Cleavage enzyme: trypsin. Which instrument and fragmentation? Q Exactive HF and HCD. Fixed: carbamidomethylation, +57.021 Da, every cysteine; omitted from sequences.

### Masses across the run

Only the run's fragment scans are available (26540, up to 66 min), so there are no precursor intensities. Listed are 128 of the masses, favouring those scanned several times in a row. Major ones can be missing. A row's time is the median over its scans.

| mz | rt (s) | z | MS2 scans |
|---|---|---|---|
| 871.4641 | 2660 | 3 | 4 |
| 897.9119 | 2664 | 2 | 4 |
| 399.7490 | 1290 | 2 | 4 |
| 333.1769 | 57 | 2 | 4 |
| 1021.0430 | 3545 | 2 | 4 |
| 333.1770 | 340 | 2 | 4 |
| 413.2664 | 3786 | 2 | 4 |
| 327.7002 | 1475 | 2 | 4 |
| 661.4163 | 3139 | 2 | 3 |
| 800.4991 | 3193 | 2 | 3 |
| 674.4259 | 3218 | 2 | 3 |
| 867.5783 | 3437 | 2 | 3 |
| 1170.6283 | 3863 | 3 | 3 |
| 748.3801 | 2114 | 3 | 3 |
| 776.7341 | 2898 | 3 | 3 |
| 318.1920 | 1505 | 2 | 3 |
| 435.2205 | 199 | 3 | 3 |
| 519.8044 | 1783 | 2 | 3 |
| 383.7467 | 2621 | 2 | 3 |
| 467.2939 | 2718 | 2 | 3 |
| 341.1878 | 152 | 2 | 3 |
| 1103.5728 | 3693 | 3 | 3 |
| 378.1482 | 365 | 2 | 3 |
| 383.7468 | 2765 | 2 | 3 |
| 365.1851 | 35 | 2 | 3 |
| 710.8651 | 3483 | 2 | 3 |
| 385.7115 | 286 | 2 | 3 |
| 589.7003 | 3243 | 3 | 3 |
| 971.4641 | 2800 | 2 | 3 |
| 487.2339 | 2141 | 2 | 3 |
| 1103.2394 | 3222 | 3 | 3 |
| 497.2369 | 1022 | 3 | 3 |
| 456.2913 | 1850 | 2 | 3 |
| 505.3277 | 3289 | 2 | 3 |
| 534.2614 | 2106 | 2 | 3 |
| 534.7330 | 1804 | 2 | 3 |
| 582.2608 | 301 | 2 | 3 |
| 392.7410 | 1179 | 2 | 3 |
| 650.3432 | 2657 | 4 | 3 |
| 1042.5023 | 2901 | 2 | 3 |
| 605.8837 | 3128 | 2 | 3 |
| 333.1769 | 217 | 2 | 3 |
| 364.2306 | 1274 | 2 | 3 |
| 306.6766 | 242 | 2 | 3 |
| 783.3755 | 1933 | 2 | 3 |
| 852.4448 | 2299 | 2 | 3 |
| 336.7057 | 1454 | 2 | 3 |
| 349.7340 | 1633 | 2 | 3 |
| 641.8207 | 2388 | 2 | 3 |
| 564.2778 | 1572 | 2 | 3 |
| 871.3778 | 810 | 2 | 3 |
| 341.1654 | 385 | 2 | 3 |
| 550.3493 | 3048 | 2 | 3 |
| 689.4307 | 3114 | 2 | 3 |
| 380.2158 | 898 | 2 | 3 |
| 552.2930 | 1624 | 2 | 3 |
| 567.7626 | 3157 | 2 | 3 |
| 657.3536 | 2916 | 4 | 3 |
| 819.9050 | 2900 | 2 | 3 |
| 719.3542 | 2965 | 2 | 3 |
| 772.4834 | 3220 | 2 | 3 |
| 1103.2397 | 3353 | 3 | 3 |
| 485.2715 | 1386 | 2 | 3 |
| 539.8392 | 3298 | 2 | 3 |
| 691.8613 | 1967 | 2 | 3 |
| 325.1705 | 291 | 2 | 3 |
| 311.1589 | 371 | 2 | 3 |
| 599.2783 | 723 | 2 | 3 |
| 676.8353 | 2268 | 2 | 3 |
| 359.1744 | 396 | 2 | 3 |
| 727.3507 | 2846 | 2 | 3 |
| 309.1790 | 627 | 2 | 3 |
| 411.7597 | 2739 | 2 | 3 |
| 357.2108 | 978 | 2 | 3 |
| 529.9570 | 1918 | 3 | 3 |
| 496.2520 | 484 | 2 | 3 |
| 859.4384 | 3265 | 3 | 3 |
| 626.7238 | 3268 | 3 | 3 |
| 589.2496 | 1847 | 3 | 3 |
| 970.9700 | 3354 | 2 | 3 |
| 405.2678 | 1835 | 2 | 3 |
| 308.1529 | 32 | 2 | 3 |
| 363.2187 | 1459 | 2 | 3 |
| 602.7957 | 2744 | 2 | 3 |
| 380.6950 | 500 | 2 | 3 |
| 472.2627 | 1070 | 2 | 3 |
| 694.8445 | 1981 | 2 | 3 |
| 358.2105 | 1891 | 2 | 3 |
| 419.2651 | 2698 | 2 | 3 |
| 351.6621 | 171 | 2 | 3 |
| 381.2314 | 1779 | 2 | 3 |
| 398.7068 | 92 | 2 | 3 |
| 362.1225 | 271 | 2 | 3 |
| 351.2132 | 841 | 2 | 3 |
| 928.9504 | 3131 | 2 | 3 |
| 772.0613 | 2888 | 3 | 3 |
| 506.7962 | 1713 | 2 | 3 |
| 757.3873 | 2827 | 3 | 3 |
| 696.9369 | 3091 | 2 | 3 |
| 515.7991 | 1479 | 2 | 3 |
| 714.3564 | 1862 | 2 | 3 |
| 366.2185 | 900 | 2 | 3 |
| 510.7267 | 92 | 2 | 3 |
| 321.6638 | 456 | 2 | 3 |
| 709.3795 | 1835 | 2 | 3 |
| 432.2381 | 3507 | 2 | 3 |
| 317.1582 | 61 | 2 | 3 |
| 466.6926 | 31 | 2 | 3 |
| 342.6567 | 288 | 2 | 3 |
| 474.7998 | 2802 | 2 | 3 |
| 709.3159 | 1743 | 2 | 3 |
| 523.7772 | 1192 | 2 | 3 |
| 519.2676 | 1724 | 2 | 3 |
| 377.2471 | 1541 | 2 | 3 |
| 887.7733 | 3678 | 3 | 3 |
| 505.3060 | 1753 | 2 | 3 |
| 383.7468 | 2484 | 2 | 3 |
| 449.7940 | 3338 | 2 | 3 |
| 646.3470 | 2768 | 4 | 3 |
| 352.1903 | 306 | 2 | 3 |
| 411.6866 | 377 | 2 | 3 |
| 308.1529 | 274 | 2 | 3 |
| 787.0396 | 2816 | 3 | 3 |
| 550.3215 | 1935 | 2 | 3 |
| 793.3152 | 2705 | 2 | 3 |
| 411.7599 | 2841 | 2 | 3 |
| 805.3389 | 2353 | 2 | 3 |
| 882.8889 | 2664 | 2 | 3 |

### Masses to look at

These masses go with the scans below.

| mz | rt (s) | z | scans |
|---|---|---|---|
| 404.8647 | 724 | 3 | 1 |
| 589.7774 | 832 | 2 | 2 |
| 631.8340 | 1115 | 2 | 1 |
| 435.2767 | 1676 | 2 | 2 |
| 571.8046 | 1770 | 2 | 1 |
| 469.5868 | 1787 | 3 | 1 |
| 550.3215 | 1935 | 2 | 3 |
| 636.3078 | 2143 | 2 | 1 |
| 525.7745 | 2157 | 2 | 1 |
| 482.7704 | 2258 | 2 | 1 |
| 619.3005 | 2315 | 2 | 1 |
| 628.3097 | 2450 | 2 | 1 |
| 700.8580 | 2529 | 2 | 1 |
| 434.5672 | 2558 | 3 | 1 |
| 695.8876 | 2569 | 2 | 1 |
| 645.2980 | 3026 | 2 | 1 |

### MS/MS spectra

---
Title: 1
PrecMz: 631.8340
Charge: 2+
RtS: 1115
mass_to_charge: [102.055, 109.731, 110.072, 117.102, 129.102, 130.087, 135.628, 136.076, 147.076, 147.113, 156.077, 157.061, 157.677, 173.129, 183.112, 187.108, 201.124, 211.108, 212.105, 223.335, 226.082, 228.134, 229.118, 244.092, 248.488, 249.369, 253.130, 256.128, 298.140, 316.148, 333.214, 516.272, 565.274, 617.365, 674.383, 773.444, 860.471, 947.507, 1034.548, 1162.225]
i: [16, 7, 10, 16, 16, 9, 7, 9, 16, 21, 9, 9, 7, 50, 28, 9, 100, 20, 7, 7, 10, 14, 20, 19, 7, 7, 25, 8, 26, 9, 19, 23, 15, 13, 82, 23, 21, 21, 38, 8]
Matches:
- EVSSSVGGGAVSVK, probability 0.99
Identified fragments:
| m/z | ion |
|---|---|
| 102.055 | a1 |
| 129.102 | y1-H2O |
| 130.087 | y1-NH3 |
| 147.113 | y1 |
| 187.108 | int. VS |
| 201.124 | a2 |
| 211.108 | b2-H2O |
| 228.134 | int. GAV |
| 229.118 | b2 |
| 298.140 | b3-H2O |
| 316.148 | b3 |
| 333.214 | y3 |
| 617.365 | y7 |
| 674.383 | y8 |
| 773.444 | y9 |
| 860.471 | y10 |
| 947.507 | y11 |
| 1034.548 | y12 |

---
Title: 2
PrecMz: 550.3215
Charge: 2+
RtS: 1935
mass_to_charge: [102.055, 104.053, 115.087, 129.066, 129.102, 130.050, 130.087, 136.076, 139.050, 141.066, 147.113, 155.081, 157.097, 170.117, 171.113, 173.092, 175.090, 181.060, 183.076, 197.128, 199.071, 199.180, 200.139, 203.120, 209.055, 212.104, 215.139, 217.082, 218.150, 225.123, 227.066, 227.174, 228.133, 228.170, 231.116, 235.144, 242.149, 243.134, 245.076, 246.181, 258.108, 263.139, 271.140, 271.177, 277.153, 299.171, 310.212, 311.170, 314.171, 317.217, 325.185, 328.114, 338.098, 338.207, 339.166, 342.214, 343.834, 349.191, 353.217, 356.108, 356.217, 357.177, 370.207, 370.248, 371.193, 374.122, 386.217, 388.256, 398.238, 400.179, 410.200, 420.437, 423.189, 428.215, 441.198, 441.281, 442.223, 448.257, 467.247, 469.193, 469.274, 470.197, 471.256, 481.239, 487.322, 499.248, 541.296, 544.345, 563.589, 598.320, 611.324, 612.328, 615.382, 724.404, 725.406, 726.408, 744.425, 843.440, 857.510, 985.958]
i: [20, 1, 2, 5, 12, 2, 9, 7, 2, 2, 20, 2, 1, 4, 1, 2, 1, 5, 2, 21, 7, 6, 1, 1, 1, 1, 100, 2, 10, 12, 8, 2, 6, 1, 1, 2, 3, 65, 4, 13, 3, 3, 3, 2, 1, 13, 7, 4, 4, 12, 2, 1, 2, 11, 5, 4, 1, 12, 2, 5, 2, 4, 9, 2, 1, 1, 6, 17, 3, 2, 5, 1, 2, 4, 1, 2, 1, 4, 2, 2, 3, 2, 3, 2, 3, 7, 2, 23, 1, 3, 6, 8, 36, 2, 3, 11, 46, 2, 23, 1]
Matches:
- ELIEAGVAAVK, probability 0.99
Identified fragments:
| m/z | ion |
|---|---|
| 102.055 | a1 |
| 129.066 | int. AG |
| 129.102 | y1-H2O |
| 130.087 | y1-NH3 |
| 147.113 | y1 |
| 157.097 | int. GV |
| 171.113 | int. VA |
| 199.180 | int. LI-CO |
| 215.139 | a2 |
| 225.123 | b2-H2O |
| 227.174 | int. LI |
| 228.133 | int. AGV |
| 228.170 | y2-H2O |
| 242.149 | int. VAA |
| 243.134 | b2 |
| 246.181 | y2 |
| 258.108 | int. EAG |
| 299.171 | int. AGVA |
| 314.171 | int. IEA |
| 317.217 | y3 |
| 338.207 | b3-H2O |
| 356.217 | b3 |
| 357.177 | int. EAGV |
| 371.193 | int. IEAG |
| 388.256 | y4 |
| 467.247 | b4-H2O |
| 487.322 | y5 |
| 544.345 | y6 |
| 615.382 | y7 |
| 726.408 | y8-H2O |
| 744.425 | y8 |
| 857.510 | y9 |
Probable second peptide in the scan: EDELYVMAK, 2+, precursor 549.26. Ions: y2 218.150, b2 245.076, y3 349.191, b3 374.122, y4 448.257, y5 611.324, y6 724.404

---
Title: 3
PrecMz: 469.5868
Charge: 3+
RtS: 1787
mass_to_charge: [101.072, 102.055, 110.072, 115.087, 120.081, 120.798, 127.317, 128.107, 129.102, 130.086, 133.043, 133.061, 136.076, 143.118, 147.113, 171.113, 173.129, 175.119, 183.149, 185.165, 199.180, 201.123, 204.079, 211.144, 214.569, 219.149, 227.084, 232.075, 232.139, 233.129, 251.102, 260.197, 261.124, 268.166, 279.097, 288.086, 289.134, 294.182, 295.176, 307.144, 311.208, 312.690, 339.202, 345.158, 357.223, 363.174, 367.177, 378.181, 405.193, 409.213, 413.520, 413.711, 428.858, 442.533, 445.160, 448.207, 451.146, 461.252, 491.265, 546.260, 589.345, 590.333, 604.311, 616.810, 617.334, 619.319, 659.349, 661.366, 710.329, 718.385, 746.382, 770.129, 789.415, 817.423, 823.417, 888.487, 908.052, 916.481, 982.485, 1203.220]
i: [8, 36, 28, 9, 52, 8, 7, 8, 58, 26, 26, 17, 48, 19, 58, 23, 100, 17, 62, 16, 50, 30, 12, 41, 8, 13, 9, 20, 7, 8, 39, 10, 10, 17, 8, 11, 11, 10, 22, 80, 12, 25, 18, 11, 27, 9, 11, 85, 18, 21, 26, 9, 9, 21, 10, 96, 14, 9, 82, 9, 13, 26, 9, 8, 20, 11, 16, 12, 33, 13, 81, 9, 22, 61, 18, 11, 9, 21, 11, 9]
Matches:
- SLRPYEAVIACK, probability 0.99
Identified fragments:
| m/z | ion |
|---|---|
| 102.055 | E immonium |
| 129.102 | y1-H2O |
| 130.086 | y1-NH3 |
| 133.043 | C(cam) immonium |
| 136.076 | Y immonium |
| 147.113 | y1 |
| 173.129 | a2 |
| 201.123 | b2 |
| 289.134 | y2-H2O |
| 307.144 | y2 |
| 345.158 | int. IAC |
| 357.223 | b3 |
| 378.181 | y3 |
| 409.213 | b7++ |
| 491.265 | y4 |
| 589.345 | a5 |
| 590.333 | y5 |
| 617.334 | b5 |
| 661.366 | y6 |
| 718.385 | a6 |
| 746.382 | b6 |
| 817.423 | b7 |
| 888.487 | a8 |
| 916.481 | b8 |

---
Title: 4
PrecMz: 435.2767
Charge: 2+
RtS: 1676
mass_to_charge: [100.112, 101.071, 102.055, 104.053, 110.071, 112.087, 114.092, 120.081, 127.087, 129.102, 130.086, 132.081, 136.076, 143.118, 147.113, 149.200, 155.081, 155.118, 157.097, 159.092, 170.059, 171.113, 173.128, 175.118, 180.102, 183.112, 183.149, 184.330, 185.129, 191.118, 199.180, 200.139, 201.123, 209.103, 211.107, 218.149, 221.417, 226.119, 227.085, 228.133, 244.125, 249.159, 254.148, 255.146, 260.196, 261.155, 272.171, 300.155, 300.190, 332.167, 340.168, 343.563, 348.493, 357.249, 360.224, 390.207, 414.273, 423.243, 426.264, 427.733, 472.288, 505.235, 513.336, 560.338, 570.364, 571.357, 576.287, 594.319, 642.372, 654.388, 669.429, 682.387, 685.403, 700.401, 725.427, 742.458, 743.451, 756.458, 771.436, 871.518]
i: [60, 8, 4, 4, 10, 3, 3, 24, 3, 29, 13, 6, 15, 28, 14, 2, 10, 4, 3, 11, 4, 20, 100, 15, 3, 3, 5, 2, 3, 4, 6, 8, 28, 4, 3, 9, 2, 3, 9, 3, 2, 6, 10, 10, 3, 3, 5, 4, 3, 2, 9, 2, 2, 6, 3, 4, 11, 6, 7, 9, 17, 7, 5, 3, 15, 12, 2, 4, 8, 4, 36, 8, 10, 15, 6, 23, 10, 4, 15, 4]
Matches:
- TVVGVGPLK, probability 0.99
Identified fragments:
| m/z | ion |
|---|---|
| 129.102 | y1-H2O |
| 130.086 | y1-NH3 |
| 147.113 | y1 |
| 173.128 | a2 |
| 183.112 | b2-H2O |
| 201.123 | b2 |
| 254.148 | int. VGP |
| 260.196 | y2 |
| 300.190 | b3 |
| 357.249 | y3 |
| 414.273 | y4 |
| 426.264 | prec-H2O++ |
| 513.336 | y5 |
| 570.364 | y6 |
| 669.429 | y7 |

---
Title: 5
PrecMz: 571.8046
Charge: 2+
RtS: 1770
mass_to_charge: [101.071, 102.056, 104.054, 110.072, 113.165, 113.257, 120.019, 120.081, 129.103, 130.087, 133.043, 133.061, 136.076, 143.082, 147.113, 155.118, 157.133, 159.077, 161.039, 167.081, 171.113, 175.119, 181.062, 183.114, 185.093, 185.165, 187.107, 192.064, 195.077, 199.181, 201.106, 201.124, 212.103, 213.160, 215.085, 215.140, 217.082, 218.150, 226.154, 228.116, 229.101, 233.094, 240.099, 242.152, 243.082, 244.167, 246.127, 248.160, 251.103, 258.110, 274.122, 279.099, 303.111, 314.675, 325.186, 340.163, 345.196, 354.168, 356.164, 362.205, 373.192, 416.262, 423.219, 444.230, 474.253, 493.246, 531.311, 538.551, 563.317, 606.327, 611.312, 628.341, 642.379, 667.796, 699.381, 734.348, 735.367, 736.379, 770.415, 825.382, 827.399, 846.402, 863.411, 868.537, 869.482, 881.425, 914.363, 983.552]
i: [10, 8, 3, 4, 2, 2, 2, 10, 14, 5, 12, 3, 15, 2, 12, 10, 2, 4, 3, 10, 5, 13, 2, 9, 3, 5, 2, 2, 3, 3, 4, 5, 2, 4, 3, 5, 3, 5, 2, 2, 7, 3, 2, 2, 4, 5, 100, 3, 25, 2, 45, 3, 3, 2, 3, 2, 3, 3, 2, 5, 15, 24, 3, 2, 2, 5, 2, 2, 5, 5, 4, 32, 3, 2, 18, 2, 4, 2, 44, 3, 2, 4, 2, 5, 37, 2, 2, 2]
Matches:
- CLVAAPDGIAR, probability 0.99
Identified fragments:
| m/z | ion |
|---|---|
| 133.043 | a1 |
| 143.082 | int. AA |
| 171.113 | int. VA |
| 175.119 | y1 |
| 185.165 | int. LV-CO |
| 213.160 | int. LV |
| 242.152 | int. VAA |
| 246.127 | a2 |
| 274.122 | b2 |
| 314.675 | y6++ |
| 345.196 | a3 |
| 373.192 | b3 |
| 416.262 | y4 |
| 444.230 | b4 |
| 611.312 | y6-NH3 |
| 628.341 | y6 |
| 699.381 | y7 |
| 770.415 | y8 |
| 869.482 | y9 |

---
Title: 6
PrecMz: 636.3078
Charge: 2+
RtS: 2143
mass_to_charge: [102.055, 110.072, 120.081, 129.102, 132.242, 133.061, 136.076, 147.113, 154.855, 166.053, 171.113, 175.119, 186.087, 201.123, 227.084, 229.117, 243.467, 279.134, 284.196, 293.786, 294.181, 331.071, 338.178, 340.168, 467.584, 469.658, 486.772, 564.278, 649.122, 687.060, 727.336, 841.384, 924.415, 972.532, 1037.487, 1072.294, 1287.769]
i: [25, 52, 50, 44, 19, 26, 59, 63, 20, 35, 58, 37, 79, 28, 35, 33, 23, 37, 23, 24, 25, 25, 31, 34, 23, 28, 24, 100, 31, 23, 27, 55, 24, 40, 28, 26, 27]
Matches:
- GLLM(ox)NYPEYR, probability 0.99
Identified fragments:
| m/z | ion |
|---|---|
| 102.055 | E immonium |
| 136.076 | Y immonium |
| 171.113 | b2 |
| 175.119 | y1 |
| 284.196 | b3 |
| 338.178 | y2 |
| 564.278 | y4 |
| 727.336 | y5 |
| 841.384 | y6 |
| 924.415 | y7-CH4SO |

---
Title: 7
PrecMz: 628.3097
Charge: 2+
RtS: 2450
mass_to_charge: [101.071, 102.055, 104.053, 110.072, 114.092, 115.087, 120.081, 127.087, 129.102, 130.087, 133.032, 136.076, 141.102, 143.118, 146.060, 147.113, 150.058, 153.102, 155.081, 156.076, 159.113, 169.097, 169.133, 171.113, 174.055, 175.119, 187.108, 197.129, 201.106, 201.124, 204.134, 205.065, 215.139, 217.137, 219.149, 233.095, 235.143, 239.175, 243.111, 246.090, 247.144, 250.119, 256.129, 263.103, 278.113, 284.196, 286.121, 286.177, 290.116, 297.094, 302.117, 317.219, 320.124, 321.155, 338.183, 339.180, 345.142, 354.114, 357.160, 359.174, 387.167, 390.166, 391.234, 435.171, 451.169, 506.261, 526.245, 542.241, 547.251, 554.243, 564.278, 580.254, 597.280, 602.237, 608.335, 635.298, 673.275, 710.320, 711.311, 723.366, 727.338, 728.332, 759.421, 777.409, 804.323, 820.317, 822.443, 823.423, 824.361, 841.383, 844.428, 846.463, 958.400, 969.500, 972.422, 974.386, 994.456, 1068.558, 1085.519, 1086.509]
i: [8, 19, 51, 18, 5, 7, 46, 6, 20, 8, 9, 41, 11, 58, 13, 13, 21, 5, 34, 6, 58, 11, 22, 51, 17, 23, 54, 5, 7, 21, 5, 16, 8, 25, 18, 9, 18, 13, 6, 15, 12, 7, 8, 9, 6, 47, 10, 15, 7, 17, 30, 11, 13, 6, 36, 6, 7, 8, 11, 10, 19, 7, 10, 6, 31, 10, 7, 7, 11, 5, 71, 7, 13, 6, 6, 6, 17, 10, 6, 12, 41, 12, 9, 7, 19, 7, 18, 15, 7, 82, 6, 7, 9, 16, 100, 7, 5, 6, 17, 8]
Against scan 6, this peptide measures about 16.00 Da lighter. Shared peaks include scan 6's b2, b3, y1, y2, y4, y5 and y6.
Matches:
- GLLMNYPEYR, probability 0.99
Identified fragments:
| m/z | ion |
|---|---|
| 102.055 | E immonium |
| 104.053 | M immonium |
| 136.076 | Y immonium |
| 143.118 | a2 |
| 153.102 | b2-H2O |
| 171.113 | b2 |
| 175.119 | y1 |
| 284.196 | b3 |
| 321.155 | y2-NH3 |
| 338.183 | y2 |
| 359.174 | int. LMN |
| 390.166 | int. YPE |
| 547.251 | y4-NH3 |
| 564.278 | y4 |
| 710.320 | y5-NH3 |
| 727.338 | y5 |
| 824.361 | y6-NH3 |
| 841.383 | y6 |
| 972.422 | y7 |

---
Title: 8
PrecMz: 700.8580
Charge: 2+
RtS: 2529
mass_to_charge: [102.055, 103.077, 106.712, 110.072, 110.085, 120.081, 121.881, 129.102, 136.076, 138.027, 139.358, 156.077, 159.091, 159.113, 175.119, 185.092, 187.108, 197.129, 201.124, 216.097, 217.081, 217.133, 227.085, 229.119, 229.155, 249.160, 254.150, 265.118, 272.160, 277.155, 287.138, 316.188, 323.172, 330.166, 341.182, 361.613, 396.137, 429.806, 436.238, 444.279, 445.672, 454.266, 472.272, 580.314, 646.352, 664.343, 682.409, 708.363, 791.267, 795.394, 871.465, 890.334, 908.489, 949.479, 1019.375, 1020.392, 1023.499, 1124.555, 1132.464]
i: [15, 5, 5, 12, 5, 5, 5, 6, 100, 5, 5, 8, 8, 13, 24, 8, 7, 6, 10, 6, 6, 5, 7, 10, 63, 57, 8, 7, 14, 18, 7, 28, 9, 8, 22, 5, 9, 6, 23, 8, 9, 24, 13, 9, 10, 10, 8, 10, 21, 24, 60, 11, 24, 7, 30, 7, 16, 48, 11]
Matches:
- LYTDLSQIYER, probability 0.99
Identified fragments:
| m/z | ion |
|---|---|
| 102.055 | E immonium |
| 136.076 | Y immonium |
| 175.119 | y1 |
| 249.160 | a2 |
| 277.155 | b2 |
| 287.138 | y2-NH3 |
| 330.166 | int. TDL |
| 580.314 | y4 |
| 708.363 | y5 |
| 795.394 | y6 |
| 908.489 | y7 |
| 1023.499 | y8 |
| 1124.555 | y9 |

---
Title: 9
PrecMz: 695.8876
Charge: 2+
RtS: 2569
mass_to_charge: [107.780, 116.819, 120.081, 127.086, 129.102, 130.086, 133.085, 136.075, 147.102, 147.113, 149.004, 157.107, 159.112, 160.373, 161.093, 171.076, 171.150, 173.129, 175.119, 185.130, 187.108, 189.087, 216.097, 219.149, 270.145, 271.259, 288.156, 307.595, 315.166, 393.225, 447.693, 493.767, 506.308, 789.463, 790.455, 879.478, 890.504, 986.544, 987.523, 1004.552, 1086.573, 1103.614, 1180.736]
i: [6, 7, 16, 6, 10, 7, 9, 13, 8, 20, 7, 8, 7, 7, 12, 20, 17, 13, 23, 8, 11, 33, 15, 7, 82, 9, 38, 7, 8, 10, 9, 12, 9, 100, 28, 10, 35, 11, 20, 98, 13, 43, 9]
Matches:
- TSVVNTPSVLFAR, probability 0.99
Identified fragments:
| m/z | ion |
|---|---|
| 120.081 | F immonium |
| 157.107 | y1-H2O |
| 159.112 | int. SV-CO |
| 161.093 | a2 |
| 171.076 | b2-H2O |
| 175.119 | y1 |
| 187.108 | int. SV |
| 189.087 | b2 |
| 216.097 | int. NT |
| 270.145 | b3-H2O |
| 288.156 | b3 |
| 315.166 | int. VNT |
| 393.225 | y3 |
| 506.308 | y4 |
| 789.463 | y7 |
| 890.504 | y8 |
| 986.544 | y9-H2O |
| 987.523 | y9-NH3 |
| 1004.552 | y9 |
| 1103.614 | y10 |

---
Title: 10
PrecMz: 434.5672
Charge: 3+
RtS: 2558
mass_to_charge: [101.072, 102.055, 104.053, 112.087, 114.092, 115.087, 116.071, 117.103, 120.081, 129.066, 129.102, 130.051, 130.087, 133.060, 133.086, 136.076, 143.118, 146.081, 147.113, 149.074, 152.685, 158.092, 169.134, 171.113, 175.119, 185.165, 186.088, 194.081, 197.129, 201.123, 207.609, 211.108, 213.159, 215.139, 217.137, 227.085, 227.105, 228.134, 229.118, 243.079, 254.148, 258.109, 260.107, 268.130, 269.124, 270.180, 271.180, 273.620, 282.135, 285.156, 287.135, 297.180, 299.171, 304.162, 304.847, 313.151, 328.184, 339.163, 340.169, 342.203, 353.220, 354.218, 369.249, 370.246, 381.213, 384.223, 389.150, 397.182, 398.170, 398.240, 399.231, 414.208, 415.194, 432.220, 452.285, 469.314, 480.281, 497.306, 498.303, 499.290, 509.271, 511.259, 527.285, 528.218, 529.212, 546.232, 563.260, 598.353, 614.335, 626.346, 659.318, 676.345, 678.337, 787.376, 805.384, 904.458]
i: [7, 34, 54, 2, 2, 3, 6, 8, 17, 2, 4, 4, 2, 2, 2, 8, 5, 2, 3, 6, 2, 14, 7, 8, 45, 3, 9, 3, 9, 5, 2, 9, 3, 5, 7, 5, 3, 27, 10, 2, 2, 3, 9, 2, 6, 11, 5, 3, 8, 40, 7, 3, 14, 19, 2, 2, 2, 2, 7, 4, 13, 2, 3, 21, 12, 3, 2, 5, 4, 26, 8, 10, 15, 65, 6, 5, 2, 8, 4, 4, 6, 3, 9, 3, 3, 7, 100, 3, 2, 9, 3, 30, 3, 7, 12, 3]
Matches:
- VQGLVEIMQER, probability 0.99
Identified fragments:
| m/z | ion |
|---|---|
| 101.072 | Q immonium |
| 102.055 | E immonium |
| 104.053 | M immonium |
| 112.087 | R-NH3 immonium |
| 143.118 | int. GL-CO |
| 158.092 | y1-NH3 |
| 171.113 | int. GL |
| 175.119 | y1 |
| 185.165 | int. LV-CO |
| 186.088 | int. QG |
| 201.123 | int. VE-CO |
| 207.609 | y3-H2O++ |
| 211.108 | b2-NH3 |
| 213.159 | int. LV |
| 228.134 | b2 |
| 229.118 | int. VE |
| 258.109 | int. QE |
| 260.107 | int. MQ |
| 268.130 | b3-NH3 |
| 270.180 | int. GLV |
| 273.620 | y4-NH3++ |
| 282.135 | y4++ |
| 285.156 | b3 |
| 287.135 | y2-NH3 |
| 299.171 | int. QGL |
| 304.162 | y2 |
| 342.203 | int. LVE |
| 370.246 | a4 |
| 381.213 | b4-NH3 |
| 389.150 | int. MQE |
| 398.240 | b4 |
| 414.208 | y3-H2O |
| 415.194 | y3-NH3 |
| 432.220 | y3 |
| 469.314 | a5 |
| 480.281 | b5-NH3 |
| 497.306 | b5 |
| 509.271 | y8++ |
| 546.232 | y4-NH3 |
| 563.260 | y4 |
| 598.353 | a6 |
| 626.346 | b6 |
| 659.318 | y5-NH3 |
| 676.345 | y5 |
| 787.376 | y6-H2O |
| 805.384 | y6 |
| 904.458 | y7 |

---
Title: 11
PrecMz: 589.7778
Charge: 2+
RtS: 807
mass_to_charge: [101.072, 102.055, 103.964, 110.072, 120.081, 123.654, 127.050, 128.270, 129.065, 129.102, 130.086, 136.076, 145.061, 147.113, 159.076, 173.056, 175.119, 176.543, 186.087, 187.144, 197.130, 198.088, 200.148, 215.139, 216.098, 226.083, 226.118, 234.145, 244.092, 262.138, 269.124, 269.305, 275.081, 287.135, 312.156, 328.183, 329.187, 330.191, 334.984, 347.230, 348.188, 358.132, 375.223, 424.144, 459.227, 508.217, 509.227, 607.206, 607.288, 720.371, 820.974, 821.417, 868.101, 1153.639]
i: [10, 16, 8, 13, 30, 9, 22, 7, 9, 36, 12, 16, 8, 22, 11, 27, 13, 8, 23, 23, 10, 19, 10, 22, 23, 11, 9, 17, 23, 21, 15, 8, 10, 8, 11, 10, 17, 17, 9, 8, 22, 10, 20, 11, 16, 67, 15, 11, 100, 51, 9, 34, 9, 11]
Matches:
- GDANTIVCNSK, probability 0.99
Identified fragments:
| m/z | ion |
|---|---|
| 129.102 | y1-H2O |
| 130.086 | y1-NH3 |
| 145.061 | a2 |
| 147.113 | y1 |
| 173.056 | b2 |
| 186.087 | int. AN |
| 187.144 | int. TI-CO |
| 197.130 | int. TI-H2O |
| 215.139 | int. TI |
| 216.098 | a3 |
| 226.083 | b3-H2O |
| 234.145 | y2 |
| 244.092 | b3 |
| 269.124 | int. ANT-H2O |
| 275.081 | int. CN |
| 287.135 | int. ANT |
| 348.188 | y3 |
| 358.132 | b4 |
| 459.227 | y8-H2O++ |
| 508.217 | y4 |
| 607.288 | y5 |
| 720.371 | y6 |
| 821.417 | y7 |

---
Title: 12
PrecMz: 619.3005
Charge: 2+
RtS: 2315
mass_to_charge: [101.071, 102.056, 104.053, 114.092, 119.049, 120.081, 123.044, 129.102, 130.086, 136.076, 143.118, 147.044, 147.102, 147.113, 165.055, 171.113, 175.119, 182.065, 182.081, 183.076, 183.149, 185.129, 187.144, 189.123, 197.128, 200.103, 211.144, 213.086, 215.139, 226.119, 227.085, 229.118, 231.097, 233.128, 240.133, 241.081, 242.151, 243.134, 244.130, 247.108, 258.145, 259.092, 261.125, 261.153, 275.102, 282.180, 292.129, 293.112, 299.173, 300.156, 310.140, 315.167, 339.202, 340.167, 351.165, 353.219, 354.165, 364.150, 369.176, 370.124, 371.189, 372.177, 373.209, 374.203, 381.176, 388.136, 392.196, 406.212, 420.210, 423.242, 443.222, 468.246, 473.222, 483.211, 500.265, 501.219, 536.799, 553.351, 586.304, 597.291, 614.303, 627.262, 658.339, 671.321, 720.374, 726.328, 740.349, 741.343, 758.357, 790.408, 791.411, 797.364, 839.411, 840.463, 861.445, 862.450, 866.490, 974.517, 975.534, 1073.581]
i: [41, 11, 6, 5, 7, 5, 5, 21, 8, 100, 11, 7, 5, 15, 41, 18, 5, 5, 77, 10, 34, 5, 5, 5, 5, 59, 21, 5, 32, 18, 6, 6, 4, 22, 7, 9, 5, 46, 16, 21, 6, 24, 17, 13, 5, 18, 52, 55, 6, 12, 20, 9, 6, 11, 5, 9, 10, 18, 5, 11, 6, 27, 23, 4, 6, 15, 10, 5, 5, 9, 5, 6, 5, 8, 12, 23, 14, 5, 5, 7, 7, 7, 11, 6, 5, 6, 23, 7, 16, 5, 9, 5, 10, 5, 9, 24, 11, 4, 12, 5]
Matches:
- IEEELGSVAQY, probability 0.99
Identified fragments:
| m/z | ion |
|---|---|
| 101.071 | Q immonium |
| 102.056 | E immonium |
| 136.076 | Y immonium |
| 182.081 | y1 |
| 215.139 | a2 |
| 226.119 | int. GSV-H2O |
| 240.133 | int. LGS-H2O |
| 243.134 | b2 |
| 244.130 | int. GSV |
| 258.145 | int. LGS |
| 292.129 | y2-H2O |
| 293.112 | y2-NH3 |
| 299.173 | int. VAQ |
| 300.156 | int. ELG |
| 310.140 | y2 |
| 315.167 | int. GSVA |
| 354.165 | b3-H2O |
| 364.150 | y3-NH3 |
| 370.124 | int. EEE-H2O |
| 372.177 | b3 |
| 381.176 | y3 |
| 388.136 | int. EEE |
| 473.222 | a4 |
| 483.211 | b4-H2O |
| 501.219 | b4 |
| 586.304 | a5 |
| 614.303 | b5 |
| 671.321 | b6 |
| 740.349 | b7-H2O |
| 758.357 | b7 |
| 839.411 | b8-H2O |

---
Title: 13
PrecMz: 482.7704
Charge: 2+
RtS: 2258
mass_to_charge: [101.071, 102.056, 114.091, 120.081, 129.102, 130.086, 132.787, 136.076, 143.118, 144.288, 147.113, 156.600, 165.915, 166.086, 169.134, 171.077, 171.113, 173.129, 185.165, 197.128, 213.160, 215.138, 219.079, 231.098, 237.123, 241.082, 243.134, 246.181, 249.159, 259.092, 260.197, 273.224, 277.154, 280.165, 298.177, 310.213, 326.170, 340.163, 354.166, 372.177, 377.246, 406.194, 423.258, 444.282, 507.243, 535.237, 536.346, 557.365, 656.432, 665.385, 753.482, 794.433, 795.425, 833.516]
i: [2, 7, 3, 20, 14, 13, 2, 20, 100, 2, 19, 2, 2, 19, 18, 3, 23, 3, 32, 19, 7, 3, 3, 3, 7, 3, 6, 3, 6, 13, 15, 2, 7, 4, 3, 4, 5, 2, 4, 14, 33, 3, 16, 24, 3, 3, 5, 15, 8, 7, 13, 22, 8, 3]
Matches:
- GLEEIYLK, probability 0.99
Identified fragments:
| m/z | ion |
|---|---|
| 102.056 | E immonium |
| 129.102 | y1-H2O |
| 130.086 | y1-NH3 |
| 136.076 | Y immonium |
| 143.118 | a2 |
| 147.113 | y1 |
| 171.113 | b2 |
| 215.138 | int. LE-CO |
| 231.098 | int. EE-CO |
| 241.082 | int. EE-H2O |
| 243.134 | int. LE |
| 249.159 | int. IY-CO |
| 259.092 | int. EE |
| 260.197 | y2 |
| 277.154 | int. IY |
| 354.166 | int. LEE-H2O |
| 372.177 | int. LEE |
| 406.194 | int. EIY |
| 423.258 | y3 |
| 535.237 | int. EEIY |
| 536.346 | y4 |
| 665.385 | y5 |
| 794.433 | y6 |

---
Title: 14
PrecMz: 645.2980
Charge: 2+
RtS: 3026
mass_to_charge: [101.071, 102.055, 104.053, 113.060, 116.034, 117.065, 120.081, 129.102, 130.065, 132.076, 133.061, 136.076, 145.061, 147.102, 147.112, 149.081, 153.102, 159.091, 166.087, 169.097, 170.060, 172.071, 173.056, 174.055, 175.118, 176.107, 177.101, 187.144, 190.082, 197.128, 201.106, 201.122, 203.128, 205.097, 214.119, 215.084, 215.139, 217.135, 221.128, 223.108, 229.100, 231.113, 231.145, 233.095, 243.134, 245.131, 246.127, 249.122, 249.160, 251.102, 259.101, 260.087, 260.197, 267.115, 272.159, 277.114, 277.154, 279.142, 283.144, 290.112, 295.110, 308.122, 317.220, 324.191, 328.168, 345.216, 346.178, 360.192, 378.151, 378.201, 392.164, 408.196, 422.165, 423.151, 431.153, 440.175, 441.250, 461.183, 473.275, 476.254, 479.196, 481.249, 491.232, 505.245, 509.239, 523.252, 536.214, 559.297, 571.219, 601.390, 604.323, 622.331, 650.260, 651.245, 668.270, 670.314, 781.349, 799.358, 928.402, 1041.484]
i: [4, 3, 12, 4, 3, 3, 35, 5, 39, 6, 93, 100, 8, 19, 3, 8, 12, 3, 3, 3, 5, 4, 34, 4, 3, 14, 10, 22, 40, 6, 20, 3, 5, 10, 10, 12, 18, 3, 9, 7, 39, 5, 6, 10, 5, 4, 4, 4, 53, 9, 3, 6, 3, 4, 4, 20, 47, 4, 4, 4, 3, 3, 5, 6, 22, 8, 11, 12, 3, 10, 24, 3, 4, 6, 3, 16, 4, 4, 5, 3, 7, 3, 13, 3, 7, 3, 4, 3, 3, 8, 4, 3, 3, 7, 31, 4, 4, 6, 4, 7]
Matches:
- YLMTLPMYSGN, probability 0.99
Identified fragments:
| m/z | ion |
|---|---|
| 104.053 | M immonium |
| 116.034 | y1-NH3 |
| 117.065 | int. SG-CO |
| 133.061 | y1 |
| 136.076 | Y immonium |
| 145.061 | int. SG |
| 172.071 | y2-H2O |
| 173.056 | y2-NH3 |
| 187.144 | int. TL-CO |
| 190.082 | y2 |
| 197.128 | int. TL-H2O |
| 201.106 | int. PM-CO |
| 215.084 | int. MT-H2O |
| 215.139 | int. TL |
| 217.135 | int. LM-CO |
| 223.108 | int. YS-CO |
| 229.100 | int. PM |
| 233.095 | int. MT |
| 245.131 | int. LM |
| 249.160 | a2 |
| 251.102 | int. YS |
| 259.101 | y3-H2O |
| 260.087 | y3-NH3 |
| 267.115 | int. MY-CO |
| 277.114 | y3 |
| 277.154 | b2 |
| 290.112 | int. YSG-H2O |
| 295.110 | int. MY |
| 308.122 | int. YSG |
| 328.168 | int. LMT-H2O |
| 346.178 | int. LMT |
| 392.164 | int. PMY |
| 408.196 | b3 |
| 422.165 | y4-H2O |
| 423.151 | y4-NH3 |
| 440.175 | y4 |
| 479.196 | int. PMYS |
| 481.249 | a4 |
| 491.232 | b4-H2O |
| 505.245 | int. LPMY |
| 509.239 | b4 |
| 536.214 | int. PMYSG |
| 571.219 | y5 |
| 604.323 | b5-H2O |
| 622.331 | b5 |
| 650.260 | y6-H2O |
| 651.245 | y6-NH3 |
| 668.270 | y6 |
| 781.349 | y7 |

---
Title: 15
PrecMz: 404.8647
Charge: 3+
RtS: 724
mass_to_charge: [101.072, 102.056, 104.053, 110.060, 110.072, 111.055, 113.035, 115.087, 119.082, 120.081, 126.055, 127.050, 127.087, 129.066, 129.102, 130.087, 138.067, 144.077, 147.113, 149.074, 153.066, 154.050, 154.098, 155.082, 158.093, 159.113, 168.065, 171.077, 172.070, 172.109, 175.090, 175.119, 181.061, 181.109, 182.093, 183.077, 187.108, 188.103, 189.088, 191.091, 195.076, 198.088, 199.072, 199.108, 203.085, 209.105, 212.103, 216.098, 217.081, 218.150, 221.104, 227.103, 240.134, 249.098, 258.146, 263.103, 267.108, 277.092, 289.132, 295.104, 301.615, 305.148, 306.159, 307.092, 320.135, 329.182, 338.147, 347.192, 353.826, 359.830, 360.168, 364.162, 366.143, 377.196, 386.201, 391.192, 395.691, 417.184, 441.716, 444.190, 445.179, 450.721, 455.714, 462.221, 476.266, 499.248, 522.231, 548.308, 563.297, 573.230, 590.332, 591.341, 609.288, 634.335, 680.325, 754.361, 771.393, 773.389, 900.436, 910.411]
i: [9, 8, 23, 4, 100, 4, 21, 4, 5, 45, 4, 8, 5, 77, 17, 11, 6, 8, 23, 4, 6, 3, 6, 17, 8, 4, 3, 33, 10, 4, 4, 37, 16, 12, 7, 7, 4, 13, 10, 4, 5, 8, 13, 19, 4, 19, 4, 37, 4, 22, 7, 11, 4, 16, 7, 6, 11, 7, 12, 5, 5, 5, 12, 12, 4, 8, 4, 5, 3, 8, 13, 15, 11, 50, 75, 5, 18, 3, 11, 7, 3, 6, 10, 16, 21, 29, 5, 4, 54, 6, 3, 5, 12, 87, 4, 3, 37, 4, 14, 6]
Matches:
- TNPEHASVAMR, probability 0.99
Identified fragments:
| m/z | ion |
|---|---|
| 102.056 | E immonium |
| 104.053 | M immonium |
| 110.072 | H immonium |
| 158.093 | y1-NH3 |
| 159.113 | int. SV-CO |
| 175.090 | int. AM-CO |
| 175.119 | y1 |
| 181.109 | int. HA-CO |
| 187.108 | int. SV |
| 188.103 | a2 |
| 198.088 | b2-H2O |
| 199.072 | b2-NH3 |
| 199.108 | int. PE-CO |
| 203.085 | int. AM |
| 209.105 | int. HA |
| 212.103 | int. NP |
| 216.098 | b2 |
| 227.103 | int. PE |
| 240.134 | int. ASV-H2O |
| 249.098 | int. EH-H2O |
| 258.146 | int. ASV |
| 267.108 | int. EH |
| 289.132 | y2-NH3 |
| 306.159 | y2 |
| 320.135 | int. EHA-H2O |
| 329.182 | int. ASVA |
| 338.147 | int. EHA |
| 360.168 | y3-NH3 |
| 364.162 | int. PEH |
| 377.196 | y3 |
| 386.201 | y7++ |
| 441.716 | y8-H2O++ |
| 450.721 | y8++ |
| 476.266 | y4 |
| 499.248 | y9++ |
| 522.231 | int. PEHAS |
| 563.297 | y5 |
| 634.335 | y6 |
| 754.361 | y7-NH3 |
| 771.393 | y7 |
| 900.436 | y8 |

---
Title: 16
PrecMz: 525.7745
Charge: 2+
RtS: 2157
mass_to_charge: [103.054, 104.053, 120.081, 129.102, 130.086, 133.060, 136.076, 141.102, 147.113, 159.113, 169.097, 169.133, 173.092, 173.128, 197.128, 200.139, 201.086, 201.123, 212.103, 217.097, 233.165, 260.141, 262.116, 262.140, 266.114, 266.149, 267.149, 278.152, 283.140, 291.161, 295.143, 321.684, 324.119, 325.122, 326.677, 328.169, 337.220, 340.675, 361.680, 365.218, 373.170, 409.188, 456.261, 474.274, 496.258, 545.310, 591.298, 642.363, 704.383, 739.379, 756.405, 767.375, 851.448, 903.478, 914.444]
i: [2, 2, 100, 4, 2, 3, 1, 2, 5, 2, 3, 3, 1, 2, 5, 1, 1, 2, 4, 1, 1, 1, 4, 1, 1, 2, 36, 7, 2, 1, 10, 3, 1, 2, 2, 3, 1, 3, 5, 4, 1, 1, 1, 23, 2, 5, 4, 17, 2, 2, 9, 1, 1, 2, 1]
Matches:
- FFNPAPVMK, probability 0.99
Identified fragments:
| m/z | ion |
|---|---|
| 104.053 | M immonium |
| 120.081 | F immonium |
| 129.102 | y1-H2O |
| 130.086 | y1-NH3 |
| 141.102 | int. PA-CO |
| 147.113 | y1 |
| 169.097 | int. PA |
| 169.133 | int. PV-CO |
| 197.128 | int. PV |
| 212.103 | int. NP |
| 260.141 | y2-H2O |
| 262.116 | int. FN |
| 266.149 | int. PAP |
| 267.149 | a2 |
| 278.152 | y2 |
| 283.140 | int. NPA |
| 295.143 | b2 |
| 321.684 | y6++ |
| 328.169 | int. PVM |
| 365.218 | int. PAPV |
| 409.188 | b3 |
| 456.261 | y4-H2O |
| 474.274 | y4 |
| 496.258 | int. PAPVM |
| 545.310 | y5 |
| 642.363 | y6 |
| 739.379 | y7-NH3 |
| 756.405 | y7 |
| 903.478 | y8 |

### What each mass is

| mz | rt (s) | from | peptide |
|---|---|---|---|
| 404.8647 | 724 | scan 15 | TNPEHASVAMR |
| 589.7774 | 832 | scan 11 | GDANTIVCNSK |
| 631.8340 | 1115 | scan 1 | EVSSSVGGGAVSVK |
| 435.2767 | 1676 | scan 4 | TVVGVGPLK |
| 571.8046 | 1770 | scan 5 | CLVAAPDGIAR |
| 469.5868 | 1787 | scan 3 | SLRPYEAVIACK |
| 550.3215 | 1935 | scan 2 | ELIEAGVAAVK |
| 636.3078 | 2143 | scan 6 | GLLM(ox)NYPEYR |
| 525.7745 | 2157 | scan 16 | FFNPAPVMK |
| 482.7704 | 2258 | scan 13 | GLEEIYLK |
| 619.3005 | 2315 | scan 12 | IEEELGSVAQY |
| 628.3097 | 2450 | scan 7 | GLLMNYPEYR |
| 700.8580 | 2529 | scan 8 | LYTDLSQIYER |
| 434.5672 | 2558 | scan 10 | VQGLVEIMQER |
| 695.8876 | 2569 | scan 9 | TSVVNTPSVLFAR |
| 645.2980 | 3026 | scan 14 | YLMTLPMYSGN |